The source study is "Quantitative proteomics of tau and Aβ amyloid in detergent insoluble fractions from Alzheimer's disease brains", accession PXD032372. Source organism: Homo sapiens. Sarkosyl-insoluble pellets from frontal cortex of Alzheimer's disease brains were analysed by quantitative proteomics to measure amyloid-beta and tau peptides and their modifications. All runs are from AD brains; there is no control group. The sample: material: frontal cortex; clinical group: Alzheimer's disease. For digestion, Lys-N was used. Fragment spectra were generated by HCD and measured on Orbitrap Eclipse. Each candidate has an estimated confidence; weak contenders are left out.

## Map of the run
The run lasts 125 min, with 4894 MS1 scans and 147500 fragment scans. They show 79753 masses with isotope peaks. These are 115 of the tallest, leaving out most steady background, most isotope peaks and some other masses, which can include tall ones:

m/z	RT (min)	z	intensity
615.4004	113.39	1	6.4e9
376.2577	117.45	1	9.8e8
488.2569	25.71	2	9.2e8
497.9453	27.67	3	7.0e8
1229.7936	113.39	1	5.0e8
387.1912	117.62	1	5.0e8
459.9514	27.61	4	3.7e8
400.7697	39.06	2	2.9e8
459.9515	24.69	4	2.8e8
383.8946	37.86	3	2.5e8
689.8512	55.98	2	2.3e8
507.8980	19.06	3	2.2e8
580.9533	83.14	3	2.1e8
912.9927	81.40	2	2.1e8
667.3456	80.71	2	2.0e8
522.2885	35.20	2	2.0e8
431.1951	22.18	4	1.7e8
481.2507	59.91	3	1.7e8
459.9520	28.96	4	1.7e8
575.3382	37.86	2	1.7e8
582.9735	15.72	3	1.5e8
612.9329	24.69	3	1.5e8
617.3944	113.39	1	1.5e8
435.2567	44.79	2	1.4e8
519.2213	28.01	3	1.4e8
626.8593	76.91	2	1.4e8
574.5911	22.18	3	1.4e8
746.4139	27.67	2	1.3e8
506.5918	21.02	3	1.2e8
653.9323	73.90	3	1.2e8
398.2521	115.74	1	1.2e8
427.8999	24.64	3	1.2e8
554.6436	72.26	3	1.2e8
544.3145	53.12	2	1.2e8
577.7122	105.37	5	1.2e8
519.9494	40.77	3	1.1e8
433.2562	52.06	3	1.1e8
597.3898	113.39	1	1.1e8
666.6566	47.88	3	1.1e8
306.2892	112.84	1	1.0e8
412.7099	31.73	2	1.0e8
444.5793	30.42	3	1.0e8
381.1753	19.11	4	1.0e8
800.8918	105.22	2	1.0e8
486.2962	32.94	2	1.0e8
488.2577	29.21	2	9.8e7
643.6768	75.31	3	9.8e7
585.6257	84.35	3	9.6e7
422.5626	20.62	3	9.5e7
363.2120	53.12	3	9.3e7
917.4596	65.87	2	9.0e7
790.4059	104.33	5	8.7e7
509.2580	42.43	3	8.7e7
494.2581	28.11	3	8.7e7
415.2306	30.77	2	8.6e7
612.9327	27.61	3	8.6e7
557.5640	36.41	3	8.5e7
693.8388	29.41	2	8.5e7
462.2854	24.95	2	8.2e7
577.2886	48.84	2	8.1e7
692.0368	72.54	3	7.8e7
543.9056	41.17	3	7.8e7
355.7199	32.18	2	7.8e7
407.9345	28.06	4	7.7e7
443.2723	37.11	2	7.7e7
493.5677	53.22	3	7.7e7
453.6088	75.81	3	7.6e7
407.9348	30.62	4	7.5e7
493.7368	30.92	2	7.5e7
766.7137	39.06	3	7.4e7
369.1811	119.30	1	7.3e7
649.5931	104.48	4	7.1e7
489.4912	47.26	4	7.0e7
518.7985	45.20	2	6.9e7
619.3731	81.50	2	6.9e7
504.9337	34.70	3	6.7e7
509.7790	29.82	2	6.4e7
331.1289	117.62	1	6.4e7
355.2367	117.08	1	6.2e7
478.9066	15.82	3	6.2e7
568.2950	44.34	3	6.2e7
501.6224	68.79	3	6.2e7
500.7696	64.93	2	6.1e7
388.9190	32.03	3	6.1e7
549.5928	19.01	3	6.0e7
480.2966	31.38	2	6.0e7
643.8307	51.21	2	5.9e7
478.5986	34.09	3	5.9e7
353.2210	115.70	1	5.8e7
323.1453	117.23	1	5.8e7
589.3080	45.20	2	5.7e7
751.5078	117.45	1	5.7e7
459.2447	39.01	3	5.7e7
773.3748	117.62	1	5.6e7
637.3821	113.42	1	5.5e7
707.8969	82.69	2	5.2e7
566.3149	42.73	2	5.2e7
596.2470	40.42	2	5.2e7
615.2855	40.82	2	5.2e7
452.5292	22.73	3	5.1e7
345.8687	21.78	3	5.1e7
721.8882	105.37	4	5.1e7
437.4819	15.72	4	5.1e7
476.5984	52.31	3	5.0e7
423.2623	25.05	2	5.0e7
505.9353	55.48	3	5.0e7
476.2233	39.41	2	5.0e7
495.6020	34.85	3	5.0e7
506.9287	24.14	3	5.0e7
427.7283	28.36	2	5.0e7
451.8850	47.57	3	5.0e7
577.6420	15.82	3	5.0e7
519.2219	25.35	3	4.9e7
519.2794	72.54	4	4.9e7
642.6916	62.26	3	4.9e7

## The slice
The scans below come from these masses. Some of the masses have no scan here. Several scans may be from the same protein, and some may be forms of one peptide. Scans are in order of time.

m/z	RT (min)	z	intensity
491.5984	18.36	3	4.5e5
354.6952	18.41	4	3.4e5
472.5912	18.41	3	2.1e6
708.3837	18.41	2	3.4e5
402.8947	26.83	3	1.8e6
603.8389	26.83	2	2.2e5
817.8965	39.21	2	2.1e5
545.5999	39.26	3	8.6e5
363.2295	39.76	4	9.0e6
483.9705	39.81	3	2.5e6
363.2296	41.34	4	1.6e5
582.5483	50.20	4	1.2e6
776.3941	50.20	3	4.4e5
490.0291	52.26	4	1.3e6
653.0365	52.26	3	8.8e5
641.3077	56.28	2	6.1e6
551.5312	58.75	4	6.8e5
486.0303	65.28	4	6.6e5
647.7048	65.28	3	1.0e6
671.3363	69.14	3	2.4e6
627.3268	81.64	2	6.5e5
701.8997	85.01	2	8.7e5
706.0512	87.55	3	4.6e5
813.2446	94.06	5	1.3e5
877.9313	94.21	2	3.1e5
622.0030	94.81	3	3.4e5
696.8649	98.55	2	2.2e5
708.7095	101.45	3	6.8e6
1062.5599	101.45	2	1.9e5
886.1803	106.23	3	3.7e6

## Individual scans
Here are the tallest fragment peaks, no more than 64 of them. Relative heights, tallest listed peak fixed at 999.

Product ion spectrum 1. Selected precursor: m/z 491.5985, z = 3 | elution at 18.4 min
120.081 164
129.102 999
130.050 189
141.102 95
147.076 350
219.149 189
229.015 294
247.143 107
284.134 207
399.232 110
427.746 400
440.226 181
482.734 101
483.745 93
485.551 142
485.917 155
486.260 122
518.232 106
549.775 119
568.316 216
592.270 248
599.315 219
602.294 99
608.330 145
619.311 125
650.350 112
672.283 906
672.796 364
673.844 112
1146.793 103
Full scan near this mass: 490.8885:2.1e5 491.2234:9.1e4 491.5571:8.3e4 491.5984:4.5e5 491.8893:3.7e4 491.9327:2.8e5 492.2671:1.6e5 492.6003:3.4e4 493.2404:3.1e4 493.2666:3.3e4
Assignments:
120.081,F immonium
130.050,y1-NH3+
147.076,y1+
284.134,y2+
427.746,y7++
440.226,y4+
485.917,p-NH3+++
549.775,y9++
568.316,y5+
599.315,y10++
619.311,b5+
Ranked matches:
  KFVEDTK(cam)KGVHQ | 65%
  another sequence or form | 35%

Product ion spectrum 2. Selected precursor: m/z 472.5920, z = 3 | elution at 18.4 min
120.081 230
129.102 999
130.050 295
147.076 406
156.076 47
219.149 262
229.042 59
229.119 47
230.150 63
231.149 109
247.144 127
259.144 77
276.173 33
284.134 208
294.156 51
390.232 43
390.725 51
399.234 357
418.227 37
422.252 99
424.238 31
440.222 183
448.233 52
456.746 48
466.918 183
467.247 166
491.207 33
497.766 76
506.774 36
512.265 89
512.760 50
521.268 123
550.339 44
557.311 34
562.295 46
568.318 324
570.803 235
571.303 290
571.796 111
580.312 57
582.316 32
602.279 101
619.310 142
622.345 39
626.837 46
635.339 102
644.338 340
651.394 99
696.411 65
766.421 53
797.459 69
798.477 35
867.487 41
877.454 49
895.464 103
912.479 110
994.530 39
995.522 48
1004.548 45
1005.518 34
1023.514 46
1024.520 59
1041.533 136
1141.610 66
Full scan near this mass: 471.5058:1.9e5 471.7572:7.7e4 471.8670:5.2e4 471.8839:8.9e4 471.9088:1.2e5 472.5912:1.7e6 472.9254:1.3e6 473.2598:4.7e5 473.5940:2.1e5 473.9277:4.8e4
Assignments:
120.081,F immonium
130.050,y1-NH3+
147.076,y1+
219.149,int FV-CO
229.119,int VE
230.150,int TK
247.144,int FV
259.144,b2-NH3+
276.173,b2+
284.134,y2+
294.156,int GVH
390.232,y7-H2O++
390.725,y7-NH3++
399.234,y7++
422.252,int KGVH
440.222,y4+
448.233,y8-NH3++
456.746,y8++
466.918,p-NH3+++
512.265,y9-H2O++
512.760,y9-NH3++
521.268,y9++
562.295,y10-NH3++
568.318,y5+
570.803,y10++
571.303,y10++ 13C
602.279,b5-NH3+
619.310,b5+
626.837,b11-NH3++
635.339,b11++
644.338,y11++
696.411,y6+
797.459,y7+
895.464,y8-NH3+
912.479,y8+
1023.514,y9-H2O+
1024.520,y9-H2O+ 13C
1041.533,y9+
Ranked matches:
  KFVEDTKKGVHQ | 99%

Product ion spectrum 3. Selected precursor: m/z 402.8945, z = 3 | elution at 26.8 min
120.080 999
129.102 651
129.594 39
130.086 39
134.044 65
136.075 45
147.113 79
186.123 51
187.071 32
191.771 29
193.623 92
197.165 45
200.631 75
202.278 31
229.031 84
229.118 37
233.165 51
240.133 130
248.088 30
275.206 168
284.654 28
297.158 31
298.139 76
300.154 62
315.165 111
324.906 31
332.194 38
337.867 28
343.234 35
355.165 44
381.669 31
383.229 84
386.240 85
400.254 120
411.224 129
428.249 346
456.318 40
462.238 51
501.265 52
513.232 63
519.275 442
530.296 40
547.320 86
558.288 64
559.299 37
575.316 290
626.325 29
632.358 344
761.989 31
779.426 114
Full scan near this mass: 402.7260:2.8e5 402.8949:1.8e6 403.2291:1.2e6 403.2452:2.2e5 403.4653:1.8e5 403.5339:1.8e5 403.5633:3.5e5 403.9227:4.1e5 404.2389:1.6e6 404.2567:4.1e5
Assignments:
120.080,F immonium
129.102,y1-H2O+
129.594,y2-NH3++
130.086,y1-NH3+
147.113,y1+
186.123,b2+
187.071,int GE
193.623,y3-H2O++
229.118,int LD
275.206,y2+
297.158,b3-H2O+
298.139,b3-NH3+
300.154,int GEI
315.165,b3+
386.240,y3-H2O+
400.254,a4+
411.224,b4-NH3+
428.249,b4+
501.265,y4-H2O+
519.275,y4+
547.320,a5+
558.288,b5-NH3+
575.316,b5+
632.358,y5+
779.426,y6+
Ranked matches:
  KGEIFLDEKK | 99%

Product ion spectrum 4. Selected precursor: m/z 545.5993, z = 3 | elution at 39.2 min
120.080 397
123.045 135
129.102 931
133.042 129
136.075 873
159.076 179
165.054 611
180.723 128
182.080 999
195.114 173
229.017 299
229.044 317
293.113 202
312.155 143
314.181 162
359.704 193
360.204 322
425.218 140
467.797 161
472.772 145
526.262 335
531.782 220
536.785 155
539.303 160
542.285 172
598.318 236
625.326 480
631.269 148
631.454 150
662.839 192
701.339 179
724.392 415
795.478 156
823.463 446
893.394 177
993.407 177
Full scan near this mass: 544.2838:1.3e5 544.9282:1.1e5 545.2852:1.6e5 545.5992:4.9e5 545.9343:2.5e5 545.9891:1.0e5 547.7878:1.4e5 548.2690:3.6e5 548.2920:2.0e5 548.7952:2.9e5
Assignments:
136.075,Y immonium
182.080,y1+
293.113,y2-H2O+
312.155,int PDV
314.181,b3+
526.262,b5+
598.318,b11++
625.326,b6+
662.839,b12++
724.392,b7+
823.463,b8+
893.394,y7-H2O+
Ranked matches:
  KGQPDVVVKEDEEY | 99%

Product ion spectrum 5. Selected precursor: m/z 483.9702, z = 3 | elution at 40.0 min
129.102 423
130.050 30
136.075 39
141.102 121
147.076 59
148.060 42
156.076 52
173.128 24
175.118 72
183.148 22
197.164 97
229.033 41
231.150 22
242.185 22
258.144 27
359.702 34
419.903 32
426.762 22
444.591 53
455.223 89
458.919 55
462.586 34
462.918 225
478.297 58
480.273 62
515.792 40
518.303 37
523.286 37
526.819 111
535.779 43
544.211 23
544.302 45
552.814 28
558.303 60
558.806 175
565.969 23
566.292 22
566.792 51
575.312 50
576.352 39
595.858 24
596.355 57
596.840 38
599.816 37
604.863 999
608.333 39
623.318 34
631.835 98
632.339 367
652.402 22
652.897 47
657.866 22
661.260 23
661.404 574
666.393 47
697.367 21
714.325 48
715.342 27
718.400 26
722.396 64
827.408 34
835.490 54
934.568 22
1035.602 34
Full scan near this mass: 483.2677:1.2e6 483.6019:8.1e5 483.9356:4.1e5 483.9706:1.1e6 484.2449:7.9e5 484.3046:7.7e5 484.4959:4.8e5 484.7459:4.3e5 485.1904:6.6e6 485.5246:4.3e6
Assignments:
141.102,b3-H2O++
175.118,y1+
242.185,b2+
258.144,int GVT
426.762,y7++
478.297,p-NH3+++
518.303,y9-NH3++
526.819,y9++
576.352,y10++
595.858,y11-H2O++
596.355,y11-NH3++
604.863,y11++
652.402,y5+
652.897,y12-NH3++
661.404,y12++
722.396,y6-NH3+
835.490,y7-NH3+
1035.602,y9-NH3+
Ranked matches:
  KIGVTVLSRIHAR | 99%

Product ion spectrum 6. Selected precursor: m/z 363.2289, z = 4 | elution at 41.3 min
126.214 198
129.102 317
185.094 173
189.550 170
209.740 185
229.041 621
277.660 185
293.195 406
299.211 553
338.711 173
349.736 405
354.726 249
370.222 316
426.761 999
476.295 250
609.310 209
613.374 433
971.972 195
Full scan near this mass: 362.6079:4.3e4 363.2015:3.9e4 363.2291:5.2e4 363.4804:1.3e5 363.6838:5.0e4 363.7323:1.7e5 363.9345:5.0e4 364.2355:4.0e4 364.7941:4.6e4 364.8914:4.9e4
Assignments:
299.211,b3+
370.222,y6++
426.761,y7++
476.295,y8++
Ranked matches:
  KIGVTVLSRIHAR | 90%

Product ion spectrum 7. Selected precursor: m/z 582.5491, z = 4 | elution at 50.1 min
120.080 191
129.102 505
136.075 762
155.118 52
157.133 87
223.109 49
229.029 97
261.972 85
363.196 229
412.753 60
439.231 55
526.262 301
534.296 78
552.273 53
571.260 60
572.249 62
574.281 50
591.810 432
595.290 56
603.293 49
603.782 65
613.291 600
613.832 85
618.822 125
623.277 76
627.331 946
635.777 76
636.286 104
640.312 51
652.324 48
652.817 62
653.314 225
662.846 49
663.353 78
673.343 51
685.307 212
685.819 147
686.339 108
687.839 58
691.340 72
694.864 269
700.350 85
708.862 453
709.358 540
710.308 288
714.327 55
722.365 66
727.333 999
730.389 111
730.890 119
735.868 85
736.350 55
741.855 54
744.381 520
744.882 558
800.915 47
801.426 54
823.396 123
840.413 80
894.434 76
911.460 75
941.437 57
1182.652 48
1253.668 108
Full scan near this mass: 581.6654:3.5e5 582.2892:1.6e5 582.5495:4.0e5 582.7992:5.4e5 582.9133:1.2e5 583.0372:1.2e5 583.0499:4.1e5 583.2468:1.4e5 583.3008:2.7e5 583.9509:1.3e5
Assignments:
136.075,Y immonium
363.196,y3+
526.262,y4+
534.296,b9++
591.810,b10++
595.290,y5-H2O+
613.291,y5+
618.822,b11-NH3++
627.331,b11++
685.819,y12-H2O++
700.350,b12-NH3++
708.862,b12++
709.358,b12++ 13C
710.308,y6-NH3+
727.333,y6+
735.868,b13-NH3++
744.381,b13++
744.882,b13++ 13C
800.915,b14++
823.396,y7-NH3+
840.413,y7+
894.434,y15++
911.460,y8+
1253.668,b11+
Ranked matches:
  KLNIARNEQDAYAINSYTRS | 99%

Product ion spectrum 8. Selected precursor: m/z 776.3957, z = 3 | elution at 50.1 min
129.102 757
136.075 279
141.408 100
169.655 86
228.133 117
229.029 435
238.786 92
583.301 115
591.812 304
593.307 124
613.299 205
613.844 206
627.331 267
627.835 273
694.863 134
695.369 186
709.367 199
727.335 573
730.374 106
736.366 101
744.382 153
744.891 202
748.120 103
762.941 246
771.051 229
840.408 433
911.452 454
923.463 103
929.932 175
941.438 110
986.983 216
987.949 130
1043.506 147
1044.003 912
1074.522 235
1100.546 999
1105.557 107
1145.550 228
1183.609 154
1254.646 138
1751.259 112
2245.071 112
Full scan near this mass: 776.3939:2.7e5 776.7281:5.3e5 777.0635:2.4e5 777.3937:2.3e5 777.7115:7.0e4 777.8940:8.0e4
The same neutral mass as scan 7, at another charge and at about the same time. The peaks in common include that scan's b10++, b11++, b13++, y5+, y6+, y7+ and y8+.
Assignments:
136.075,Y immonium
583.301,b10-NH3++
591.812,b10++
613.299,y5+
627.331,b11++
627.835,b11++ 13C
727.335,y6+
744.382,b13++
840.408,y7+
911.452,y8+
929.932,y16++
1043.506,y18++
1074.522,y9+
1145.550,y10+
Ranked matches:
  KLNIARNEQDAYAINSYTRS | 90%

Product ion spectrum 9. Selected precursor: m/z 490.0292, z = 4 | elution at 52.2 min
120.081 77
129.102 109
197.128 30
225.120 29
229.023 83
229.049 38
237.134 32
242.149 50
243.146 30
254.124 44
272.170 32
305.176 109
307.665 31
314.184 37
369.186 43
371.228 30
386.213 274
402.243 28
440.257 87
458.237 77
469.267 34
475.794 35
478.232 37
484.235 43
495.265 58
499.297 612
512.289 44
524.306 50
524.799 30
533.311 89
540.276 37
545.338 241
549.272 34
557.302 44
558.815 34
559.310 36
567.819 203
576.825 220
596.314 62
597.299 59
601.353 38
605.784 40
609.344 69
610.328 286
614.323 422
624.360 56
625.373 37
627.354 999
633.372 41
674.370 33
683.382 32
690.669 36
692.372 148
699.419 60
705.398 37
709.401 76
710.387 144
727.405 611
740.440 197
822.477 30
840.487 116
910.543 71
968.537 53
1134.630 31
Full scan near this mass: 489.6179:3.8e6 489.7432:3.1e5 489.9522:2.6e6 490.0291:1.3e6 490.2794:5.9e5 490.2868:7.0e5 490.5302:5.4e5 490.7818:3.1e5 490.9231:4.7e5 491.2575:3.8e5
Assignments:
440.257,b8++
524.306,b10-H2O++
524.799,b10-NH3++
533.311,b10++
545.338,y5+
567.819,b11-H2O++
576.825,b11++
609.344,b17+++
610.328,y17+++
624.360,b12-H2O++
633.372,b12++
674.370,y6-H2O+
692.372,y6+
1134.630,b11-H2O+
Ranked matches:
  KPQGRVVNVSSIM(ox)SVRAL | 90%
Likely co-fragmented peptide: KNNTVGLIQLNRP, 3+, precursor 489.62. Ions: b2+ 243.146, y2+ 272.170, y3+ 386.213, b4+ 458.237, y4+ 499.297, b5+ 557.302, b6+ 614.323, y5+ 627.354, b7+ 727.405, y6+ 740.440, b8+ 840.487, y8+ 910.543

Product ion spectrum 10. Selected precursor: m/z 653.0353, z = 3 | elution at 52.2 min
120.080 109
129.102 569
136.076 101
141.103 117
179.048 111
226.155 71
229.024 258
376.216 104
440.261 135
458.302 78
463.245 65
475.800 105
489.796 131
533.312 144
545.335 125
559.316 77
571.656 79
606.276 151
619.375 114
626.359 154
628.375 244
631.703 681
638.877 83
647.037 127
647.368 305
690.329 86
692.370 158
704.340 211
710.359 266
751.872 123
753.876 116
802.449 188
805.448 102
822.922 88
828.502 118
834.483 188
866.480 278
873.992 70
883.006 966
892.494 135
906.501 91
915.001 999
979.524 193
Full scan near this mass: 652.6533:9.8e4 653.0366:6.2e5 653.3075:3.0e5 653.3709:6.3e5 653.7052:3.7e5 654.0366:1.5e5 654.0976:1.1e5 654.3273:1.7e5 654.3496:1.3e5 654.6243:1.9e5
Same neutral mass as scan 9, at another charge and at about the same time. Recurring here: that scan's b8++, b10++, y5+ and y6+.
Assignments:
226.155,b2+
440.261,b8++
458.302,y4+
489.796,b9++
533.312,b10++
545.335,y5+
628.375,y6-CH4SO+
631.703,p-CH4SO+++
647.037,p-H2O+++
647.368,p-NH3+++
692.370,y6+
802.449,y15++
805.448,y7+
834.483,y16-CH4SO++
866.480,y16++
883.006,y17-CH4SO++
892.494,y8+
906.501,y17-NH3++
915.001,y17++
979.524,y9+
Ranked matches:
  KPQGRVVNVSSIM(ox)SVRAL | 99%

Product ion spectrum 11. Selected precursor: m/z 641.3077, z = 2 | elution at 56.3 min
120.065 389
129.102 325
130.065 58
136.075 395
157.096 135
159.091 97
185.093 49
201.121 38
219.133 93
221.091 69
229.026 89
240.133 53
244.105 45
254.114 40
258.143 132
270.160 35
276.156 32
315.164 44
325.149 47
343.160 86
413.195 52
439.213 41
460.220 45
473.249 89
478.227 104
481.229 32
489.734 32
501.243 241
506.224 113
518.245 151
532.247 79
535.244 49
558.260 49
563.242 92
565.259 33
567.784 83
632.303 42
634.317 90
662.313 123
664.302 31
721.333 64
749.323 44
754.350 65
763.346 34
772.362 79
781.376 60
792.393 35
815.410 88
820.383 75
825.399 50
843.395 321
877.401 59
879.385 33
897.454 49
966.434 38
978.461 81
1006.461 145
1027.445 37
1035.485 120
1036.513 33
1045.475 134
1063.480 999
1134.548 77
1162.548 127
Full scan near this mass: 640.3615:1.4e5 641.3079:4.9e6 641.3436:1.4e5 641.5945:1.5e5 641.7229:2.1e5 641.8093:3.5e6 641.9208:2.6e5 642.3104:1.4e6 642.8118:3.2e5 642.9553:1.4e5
Assignments:
120.065,y1+
129.102,int GV-CO
136.075,Y immonium
157.096,int GV
159.091,W immonium
185.093,int PS
201.121,y2-H2O+
219.133,y2+
221.091,int YG
240.133,b2-H2O+
244.105,int GW
258.143,b2+
276.156,y3+
315.164,b3+
343.160,int PSSA
413.195,b8-H2O++
439.213,y4+
473.249,a4+
501.243,b4+
506.224,int PSSAY
532.247,b10++
563.242,int PSSAYG
632.303,p-H2O++
754.350,b7-H2O+
772.362,b7+
781.376,y8+
825.399,b8-H2O+
843.395,b8+
978.461,a9+
1006.461,b9+
1035.485,a10+
1045.475,b10-H2O+
1063.480,b10+
1134.548,a11+
1162.548,b11+
Ranked matches:
  KEGWPSSAYGVT | 99%

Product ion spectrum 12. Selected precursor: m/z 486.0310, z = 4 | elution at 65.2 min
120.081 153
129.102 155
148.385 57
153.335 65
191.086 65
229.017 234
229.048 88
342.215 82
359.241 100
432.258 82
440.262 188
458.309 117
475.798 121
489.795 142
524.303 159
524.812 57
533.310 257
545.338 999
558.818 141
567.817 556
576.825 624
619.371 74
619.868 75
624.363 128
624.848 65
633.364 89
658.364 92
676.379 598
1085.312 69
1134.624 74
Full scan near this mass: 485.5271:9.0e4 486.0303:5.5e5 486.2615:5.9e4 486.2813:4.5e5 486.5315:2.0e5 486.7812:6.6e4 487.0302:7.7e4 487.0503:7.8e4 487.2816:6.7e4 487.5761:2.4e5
Compared with scan 10, this peptide measures about 15.99 Da lighter. Shared peaks include that scan's b8++, b9++, b10++, y4+ and y5+. Shifted by that mass: scan 10's y6+ to 676.379.
Assignments:
342.215,y3-NH3+
359.241,y3+
440.262,b8++
458.309,y4+
489.795,b9++
524.303,b10-H2O++
533.310,b10++
545.338,y5+
567.817,b11-H2O++
576.825,b11++
624.363,b12-H2O++
624.848,b12-NH3++
633.364,b12++
658.364,y6-H2O+
676.379,y6+
1134.624,b11-H2O+
Ranked matches:
  KPQGRVVNVSSIMSVRAL | 90%

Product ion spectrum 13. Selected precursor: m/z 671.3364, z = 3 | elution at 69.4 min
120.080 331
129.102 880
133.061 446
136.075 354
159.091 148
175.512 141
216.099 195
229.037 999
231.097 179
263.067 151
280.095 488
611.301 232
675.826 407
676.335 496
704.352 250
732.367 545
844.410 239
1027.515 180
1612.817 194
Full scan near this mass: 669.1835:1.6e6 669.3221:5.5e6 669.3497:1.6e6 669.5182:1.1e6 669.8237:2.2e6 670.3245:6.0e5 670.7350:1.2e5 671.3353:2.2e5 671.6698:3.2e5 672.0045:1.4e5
Assignments:
120.080,F immonium
133.061,y1+
216.099,y2-CH4SO+
263.067,y2-NH3+
280.095,y2+
611.301,b10++
675.826,b11++
732.367,b12++
Ranked matches:
  KFRSETITEEELVGLM(ox)N | 90%

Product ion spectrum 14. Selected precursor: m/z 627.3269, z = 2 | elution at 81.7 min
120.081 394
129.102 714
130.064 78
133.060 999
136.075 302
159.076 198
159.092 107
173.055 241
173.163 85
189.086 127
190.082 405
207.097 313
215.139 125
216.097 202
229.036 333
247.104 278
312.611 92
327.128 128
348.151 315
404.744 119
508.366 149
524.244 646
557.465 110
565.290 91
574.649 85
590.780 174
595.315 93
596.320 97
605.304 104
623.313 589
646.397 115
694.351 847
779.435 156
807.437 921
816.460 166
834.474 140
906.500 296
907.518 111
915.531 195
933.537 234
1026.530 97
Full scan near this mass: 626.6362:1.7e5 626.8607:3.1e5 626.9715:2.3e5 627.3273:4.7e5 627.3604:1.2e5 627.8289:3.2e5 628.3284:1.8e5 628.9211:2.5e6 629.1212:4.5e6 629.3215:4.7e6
Assignments:
133.060,y1+
159.076,int TG
173.055,y2-NH3+
189.086,a2+
190.082,y2+
216.097,int TGG
247.104,y3+
348.151,y4+
524.244,b5+
595.315,a6+
605.304,b6-H2O+
623.313,b6+
694.351,b7+
779.435,a8+
807.437,b8+
906.500,b9+
Ranked matches:
  (ac)-SSGIHVALVTGGN | 99%

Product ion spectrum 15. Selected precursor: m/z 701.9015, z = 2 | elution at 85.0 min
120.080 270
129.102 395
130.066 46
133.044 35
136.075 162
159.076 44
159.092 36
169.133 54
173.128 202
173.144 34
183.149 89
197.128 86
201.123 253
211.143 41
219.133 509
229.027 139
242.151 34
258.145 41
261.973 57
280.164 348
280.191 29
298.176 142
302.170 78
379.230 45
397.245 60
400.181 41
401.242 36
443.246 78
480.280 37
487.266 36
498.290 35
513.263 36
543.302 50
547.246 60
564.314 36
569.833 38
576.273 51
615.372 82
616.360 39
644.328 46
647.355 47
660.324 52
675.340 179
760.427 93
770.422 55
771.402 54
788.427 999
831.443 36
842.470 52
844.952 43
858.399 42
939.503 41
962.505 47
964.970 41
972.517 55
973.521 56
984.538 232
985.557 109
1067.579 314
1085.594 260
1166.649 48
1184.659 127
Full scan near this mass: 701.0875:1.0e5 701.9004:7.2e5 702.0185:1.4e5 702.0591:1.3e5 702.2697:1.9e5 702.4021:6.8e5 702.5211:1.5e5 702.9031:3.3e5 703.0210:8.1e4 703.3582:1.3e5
Assignments:
120.080,F immonium
169.133,int PV-CO
183.149,int IP-CO
197.128,int PV
201.123,y2-H2O+
211.143,int IP
219.133,y2+
280.164,int PVT-H2O
298.176,int PVT
302.170,int TVT
397.245,int PVTV
400.181,int GNEV
401.242,y4-H2O+
443.246,b8++
498.290,int PVTVT
543.302,b10++
576.273,b5+
615.372,y6+
675.340,b6+
770.422,b7-H2O+
771.402,b7-NH3+
788.427,b7+
984.538,b9+
1067.579,b10-H2O+
1085.594,b10+
1166.649,b11-H2O+
1184.659,b11+
Ranked matches:
  KFGNEVIPVTVTV | 99%

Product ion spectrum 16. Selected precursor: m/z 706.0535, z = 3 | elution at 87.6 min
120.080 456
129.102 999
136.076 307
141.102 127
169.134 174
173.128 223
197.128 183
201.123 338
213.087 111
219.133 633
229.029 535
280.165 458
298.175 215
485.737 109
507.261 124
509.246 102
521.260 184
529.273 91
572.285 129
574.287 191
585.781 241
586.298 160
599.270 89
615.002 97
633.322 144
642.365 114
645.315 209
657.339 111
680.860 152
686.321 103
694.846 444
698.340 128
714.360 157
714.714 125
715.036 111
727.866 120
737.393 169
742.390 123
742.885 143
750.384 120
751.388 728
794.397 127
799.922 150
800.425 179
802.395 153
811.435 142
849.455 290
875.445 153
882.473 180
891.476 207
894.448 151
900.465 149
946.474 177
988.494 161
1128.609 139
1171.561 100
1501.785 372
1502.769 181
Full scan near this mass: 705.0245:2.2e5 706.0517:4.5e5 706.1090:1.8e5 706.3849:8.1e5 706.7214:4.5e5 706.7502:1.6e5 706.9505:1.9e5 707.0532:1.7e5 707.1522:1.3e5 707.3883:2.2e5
Relative to scan 15, this peptide measures about 713.35 Da heavier. Shared peaks include scan 15's y2+. Shifted by that mass, divided by the ion's charge: that scan's b7+ to 1501.785 (b14+ here), b8++ to 799.922 (b15++ here).
Assignments:
120.080,F immonium
201.123,y2-H2O+
219.133,y2+
280.165,int PVT-H2O
298.175,int PVT
572.285,b11-NH3++
586.298,b5+
645.315,b12++
657.339,b6+
694.846,b13++
714.360,b7+
742.390,b14-H2O++
742.885,b14-NH3++
751.388,b14++
799.922,b15++
800.425,b15++ 13C
849.455,b16++
891.476,b17-NH3++
1501.785,b14+
Ranked matches:
  KAAWEAGKFGNEVIPVTVTV | 90%

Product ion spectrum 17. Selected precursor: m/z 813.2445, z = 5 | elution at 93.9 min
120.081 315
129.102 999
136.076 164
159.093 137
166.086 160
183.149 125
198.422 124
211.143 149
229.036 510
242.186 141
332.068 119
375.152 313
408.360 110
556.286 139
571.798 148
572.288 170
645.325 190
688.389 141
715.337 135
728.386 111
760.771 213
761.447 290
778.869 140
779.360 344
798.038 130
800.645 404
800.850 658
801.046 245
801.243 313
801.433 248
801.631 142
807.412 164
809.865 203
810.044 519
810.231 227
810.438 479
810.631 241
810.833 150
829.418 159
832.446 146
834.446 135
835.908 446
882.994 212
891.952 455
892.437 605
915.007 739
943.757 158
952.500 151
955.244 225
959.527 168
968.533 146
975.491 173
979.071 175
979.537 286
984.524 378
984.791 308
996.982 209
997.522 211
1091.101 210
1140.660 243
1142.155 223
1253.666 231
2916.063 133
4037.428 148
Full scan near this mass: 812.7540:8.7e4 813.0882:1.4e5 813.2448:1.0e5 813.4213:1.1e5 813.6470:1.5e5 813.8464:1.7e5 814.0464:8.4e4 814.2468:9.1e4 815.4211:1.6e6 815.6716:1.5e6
Assignments:
120.081,F immonium
760.771,y21+++
778.869,b13++
779.360,b7-NH3+
891.952,b15++
915.007,y17++
952.500,b8+
979.071,y18++
979.537,y9+
1140.660,y21++
Ranked matches:
  KTNFFGTRDVC(cam)TELLPLIKPQGRVVNVSSIM(ox)SVRAL | 60%
  another sequence or form | 40%

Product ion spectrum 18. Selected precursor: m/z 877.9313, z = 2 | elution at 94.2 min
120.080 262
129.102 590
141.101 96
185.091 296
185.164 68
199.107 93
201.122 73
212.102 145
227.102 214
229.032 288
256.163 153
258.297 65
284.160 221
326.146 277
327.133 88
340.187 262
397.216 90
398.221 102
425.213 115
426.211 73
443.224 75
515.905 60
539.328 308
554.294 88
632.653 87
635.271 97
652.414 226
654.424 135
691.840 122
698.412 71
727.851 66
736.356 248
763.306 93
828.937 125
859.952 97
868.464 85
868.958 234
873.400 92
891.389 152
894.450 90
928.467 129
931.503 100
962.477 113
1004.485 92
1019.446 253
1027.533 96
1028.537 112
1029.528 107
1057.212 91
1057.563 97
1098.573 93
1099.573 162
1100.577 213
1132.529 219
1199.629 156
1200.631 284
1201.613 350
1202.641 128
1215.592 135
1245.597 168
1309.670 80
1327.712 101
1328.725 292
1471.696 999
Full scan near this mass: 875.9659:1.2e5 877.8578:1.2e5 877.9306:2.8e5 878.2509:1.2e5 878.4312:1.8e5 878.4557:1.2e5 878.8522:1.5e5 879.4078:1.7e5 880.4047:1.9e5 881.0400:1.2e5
Assignments:
185.091,b2+
256.163,a3+
284.160,b3+
340.187,int PEL
635.271,y5+
727.851,y12-NH3++
736.356,y12++
891.389,y7+
1019.446,y8+
1132.529,y9+
1245.597,y10+
1471.696,y12+
Ranked matches:
  (ac)-AAVPELLQQQEEDRS | 99%

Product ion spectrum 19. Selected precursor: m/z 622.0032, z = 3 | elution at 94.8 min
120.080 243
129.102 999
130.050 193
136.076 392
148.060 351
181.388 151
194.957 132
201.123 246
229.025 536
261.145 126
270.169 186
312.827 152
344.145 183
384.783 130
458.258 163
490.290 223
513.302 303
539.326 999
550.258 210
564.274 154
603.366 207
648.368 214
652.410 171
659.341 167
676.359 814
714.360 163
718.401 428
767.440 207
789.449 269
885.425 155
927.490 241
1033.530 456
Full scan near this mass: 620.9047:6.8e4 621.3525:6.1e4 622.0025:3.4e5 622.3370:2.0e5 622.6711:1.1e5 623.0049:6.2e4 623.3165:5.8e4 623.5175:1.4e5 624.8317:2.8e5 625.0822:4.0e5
Assignments:
130.050,y1-H2O+
136.076,Y immonium
148.060,y1+
261.145,y2+
344.145,int DID
458.258,int DLKT
490.290,y4+
513.302,b5+
603.366,y5+
648.368,a6+
659.341,b6-NH3+
676.359,b6+
718.401,y6+
789.449,b7+
1033.530,b9+
Ranked matches:
  KAALEYLEDIDLKTLE | 99%

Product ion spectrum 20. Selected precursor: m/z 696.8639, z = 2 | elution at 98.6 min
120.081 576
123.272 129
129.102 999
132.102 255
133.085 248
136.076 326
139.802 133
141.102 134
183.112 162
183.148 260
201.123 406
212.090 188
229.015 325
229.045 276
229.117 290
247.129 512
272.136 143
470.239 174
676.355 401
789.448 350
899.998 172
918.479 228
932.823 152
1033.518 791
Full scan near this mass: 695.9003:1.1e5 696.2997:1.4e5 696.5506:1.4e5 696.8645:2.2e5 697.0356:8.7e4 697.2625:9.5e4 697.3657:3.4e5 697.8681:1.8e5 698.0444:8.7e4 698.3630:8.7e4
Relative to scan 19, this peptide measures about 471.27 Da lighter. The peaks in common include that scan's b6+, b7+ and b9+. Moved by the same mass: that scan's y6+ to 247.129 (y2+ here).
Assignments:
132.102,y1+
136.076,Y immonium
183.112,b2-NH3+
229.117,y2-H2O+
247.129,y2+
676.355,b6+
789.448,b7+
918.479,b8+
1033.518,b9+
Ranked matches:
  KAALEYLEDIDL | 99%

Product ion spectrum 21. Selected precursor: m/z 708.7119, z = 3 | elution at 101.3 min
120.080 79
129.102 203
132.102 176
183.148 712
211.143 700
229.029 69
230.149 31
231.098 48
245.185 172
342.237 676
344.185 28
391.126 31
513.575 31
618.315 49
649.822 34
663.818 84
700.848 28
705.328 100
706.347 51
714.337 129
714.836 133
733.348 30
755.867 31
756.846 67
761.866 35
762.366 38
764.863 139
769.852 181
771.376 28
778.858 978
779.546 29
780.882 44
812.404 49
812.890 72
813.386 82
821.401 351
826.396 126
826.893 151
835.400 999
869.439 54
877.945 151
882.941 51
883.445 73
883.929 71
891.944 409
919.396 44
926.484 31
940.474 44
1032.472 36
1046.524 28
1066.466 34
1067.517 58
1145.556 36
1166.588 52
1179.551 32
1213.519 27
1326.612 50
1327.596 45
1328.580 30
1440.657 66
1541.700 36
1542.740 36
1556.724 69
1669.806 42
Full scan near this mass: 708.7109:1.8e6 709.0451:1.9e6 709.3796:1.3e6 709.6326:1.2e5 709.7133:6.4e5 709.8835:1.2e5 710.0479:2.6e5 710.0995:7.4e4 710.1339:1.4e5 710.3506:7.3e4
Assignments:
120.080,F immonium
132.102,y1+
183.148,int LP-CO
211.143,int LP
230.149,b2+
231.098,int TE
245.185,y2+
342.237,y3+
391.126,int C(cam)TE
663.818,b11++
705.328,b12-H2O++
714.337,b12++
714.836,b12++ 13C
769.852,b13-H2O++
778.858,b13++
826.396,b14-H2O++
826.893,b14-NH3++
835.400,b14++
882.941,b15-H2O++
883.445,b15-H2O++ 13C
891.944,b15++
940.474,b16++
1067.517,b9+
1166.588,b10+
1326.612,b11+
1556.724,b13+
1669.806,b14+
Ranked matches:
  KTNFFGTRDVC(cam)TELLPLI | 99%

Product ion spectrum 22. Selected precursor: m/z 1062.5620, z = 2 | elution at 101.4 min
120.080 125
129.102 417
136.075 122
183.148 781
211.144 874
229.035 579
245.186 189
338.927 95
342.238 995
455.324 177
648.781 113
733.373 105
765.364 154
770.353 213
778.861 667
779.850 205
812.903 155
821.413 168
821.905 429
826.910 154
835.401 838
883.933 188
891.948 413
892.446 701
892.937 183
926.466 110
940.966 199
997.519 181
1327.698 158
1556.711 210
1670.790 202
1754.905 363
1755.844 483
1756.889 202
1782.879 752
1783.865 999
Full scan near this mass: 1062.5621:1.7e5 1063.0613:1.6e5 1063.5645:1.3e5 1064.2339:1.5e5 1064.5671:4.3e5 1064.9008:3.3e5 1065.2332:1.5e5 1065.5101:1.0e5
The same neutral mass as scan 21, at another charge and at about the same time. The peaks in common include scan 21's b13+, b13++, b14++, b15++, y2+ and y3+.
Assignments:
120.080,F immonium
245.186,y2+
342.238,y3+
455.324,y4+
770.353,b13-NH3++
778.861,b13++
835.401,b14++
891.948,b15++
892.446,b15++ 13C
1556.711,b13+
1782.879,b15+
Ranked matches:
  KTNFFGTRDVC(cam)TELLPLI | 60%
  another sequence or form | 40%

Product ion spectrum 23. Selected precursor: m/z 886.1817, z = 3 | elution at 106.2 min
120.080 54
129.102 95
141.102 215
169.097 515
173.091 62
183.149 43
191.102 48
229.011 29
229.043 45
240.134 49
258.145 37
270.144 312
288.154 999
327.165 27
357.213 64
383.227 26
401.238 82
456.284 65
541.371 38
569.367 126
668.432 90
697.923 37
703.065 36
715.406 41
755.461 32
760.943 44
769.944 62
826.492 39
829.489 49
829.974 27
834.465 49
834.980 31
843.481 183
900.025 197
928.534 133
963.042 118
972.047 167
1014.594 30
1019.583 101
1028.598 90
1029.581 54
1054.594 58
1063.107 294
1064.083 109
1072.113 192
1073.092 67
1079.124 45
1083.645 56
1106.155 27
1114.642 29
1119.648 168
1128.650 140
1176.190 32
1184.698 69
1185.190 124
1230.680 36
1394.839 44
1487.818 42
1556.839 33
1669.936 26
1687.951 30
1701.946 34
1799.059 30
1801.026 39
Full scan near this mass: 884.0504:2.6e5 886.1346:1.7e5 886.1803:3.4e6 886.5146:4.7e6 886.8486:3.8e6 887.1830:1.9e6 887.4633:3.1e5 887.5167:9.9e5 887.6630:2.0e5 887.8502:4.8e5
Assignments:
120.080,F immonium
141.102,int PA-CO
169.097,int PA
173.091,y2-H2O+
191.102,y2+
240.134,b2-H2O+
258.145,b2+
270.144,y3-H2O+
288.154,y3+
357.213,b3+
383.227,y4-H2O+
401.238,y4+
456.284,b4+
541.371,a5+
569.367,b5+
668.432,b6+
697.923,b13++
755.461,b7+
760.943,b15-H2O++
769.944,b15++
826.492,b8+
834.465,b16-H2O++
834.980,b16-NH3++
843.481,b16++
900.025,b17++
928.534,b18++
963.042,b19-H2O++
972.047,b19++
1019.583,b20-H2O++
1028.598,b20++
1063.107,b21-H2O++
1072.113,b21++
1083.645,b10+
1119.648,b22-H2O++
1128.650,b22++
1176.190,b23-H2O++
1184.698,b11+
1185.190,b23++
1394.839,b13+
1799.059,b17+
Ranked matches:
  KEVVIVSATRTPIGSFLGSLSLLPAT | 99%

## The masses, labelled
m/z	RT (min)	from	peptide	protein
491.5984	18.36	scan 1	KFVEDTK(cam)KGVHQ (uncertain)	CBR1, if the peptide is right
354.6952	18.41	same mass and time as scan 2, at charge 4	KFVEDTKKGVHQ	CBR1
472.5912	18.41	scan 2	KFVEDTKKGVHQ	CBR1
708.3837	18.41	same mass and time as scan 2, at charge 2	KFVEDTKKGVHQ	CBR1
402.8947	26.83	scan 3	KGEIFLDEKK	PRXL2A
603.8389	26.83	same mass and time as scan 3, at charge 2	KGEIFLDEKK	PRXL2A
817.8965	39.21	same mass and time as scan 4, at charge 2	KGQPDVVVKEDEEY	ACAT1
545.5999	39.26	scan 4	KGQPDVVVKEDEEY	ACAT1
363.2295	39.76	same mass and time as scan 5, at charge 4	KIGVTVLSRIHAR	CBR1
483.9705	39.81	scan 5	KIGVTVLSRIHAR	CBR1
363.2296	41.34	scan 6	KIGVTVLSRIHAR	CBR1
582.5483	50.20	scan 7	KLNIARNEQDAYAINSYTRS	ACAT1
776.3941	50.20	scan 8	KLNIARNEQDAYAINSYTRS	ACAT1
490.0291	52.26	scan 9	KPQGRVVNVSSIM(ox)SVRAL	CBR1
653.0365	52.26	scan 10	KPQGRVVNVSSIM(ox)SVRAL	CBR1
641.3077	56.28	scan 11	KEGWPSSAYGVT	CBR1
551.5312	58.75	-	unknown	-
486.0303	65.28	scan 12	KPQGRVVNVSSIMSVRAL	CBR1
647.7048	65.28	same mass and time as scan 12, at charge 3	KPQGRVVNVSSIMSVRAL	CBR1
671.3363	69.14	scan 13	KFRSETITEEELVGLM(ox)N	CBR1
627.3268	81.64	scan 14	(ac)-SSGIHVALVTGGN	CBR1
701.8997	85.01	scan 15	KFGNEVIPVTVTV	ACAT1
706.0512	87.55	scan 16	KAAWEAGKFGNEVIPVTVTV	ACAT1
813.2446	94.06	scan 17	KTNFFGTRDVC(cam)TELLPLIKPQGRVVNVSSIM(ox)SVRAL (uncertain)	CBR1, if the peptide is right
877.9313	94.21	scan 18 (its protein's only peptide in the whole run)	(ac)-AAVPELLQQQEEDRS	SNX5 (rests on one peptide)
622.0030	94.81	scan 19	KAALEYLEDIDLKTLE	PRXL2A
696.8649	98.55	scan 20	KAALEYLEDIDL	PRXL2A
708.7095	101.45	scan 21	KTNFFGTRDVC(cam)TELLPLI	CBR1
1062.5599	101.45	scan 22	KTNFFGTRDVC(cam)TELLPLI (uncertain)	CBR1, if the peptide is right
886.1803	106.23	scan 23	KEVVIVSATRTPIGSFLGSLSLLPAT	ACAT1

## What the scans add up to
- Scans 2, 5, 6, 9, 10, 11, 12, 13, 14 and 21: 7 peptides of Carbonyl reductase [NADPH] 1 (CBR1, P16152). These scans cover residues 2-14, 112-147 and 157-210 of its 277 residues. Scans 1, 17 and 22 may belong here too.
- Scans 3, 19 and 20: 3 peptides of Peroxiredoxin-like 2A (PRXL2A, Q9BRX8). These scans cover residues 43-58 and 129-138 of its 229 residues.
- Scans 4, 7, 8, 15, 16 and 23: 5 peptides of Acetyl-CoA acetyltransferase, mitochondrial (ACAT1, P24752). These scans cover residues 40-65 and 203-256 of its 427 residues.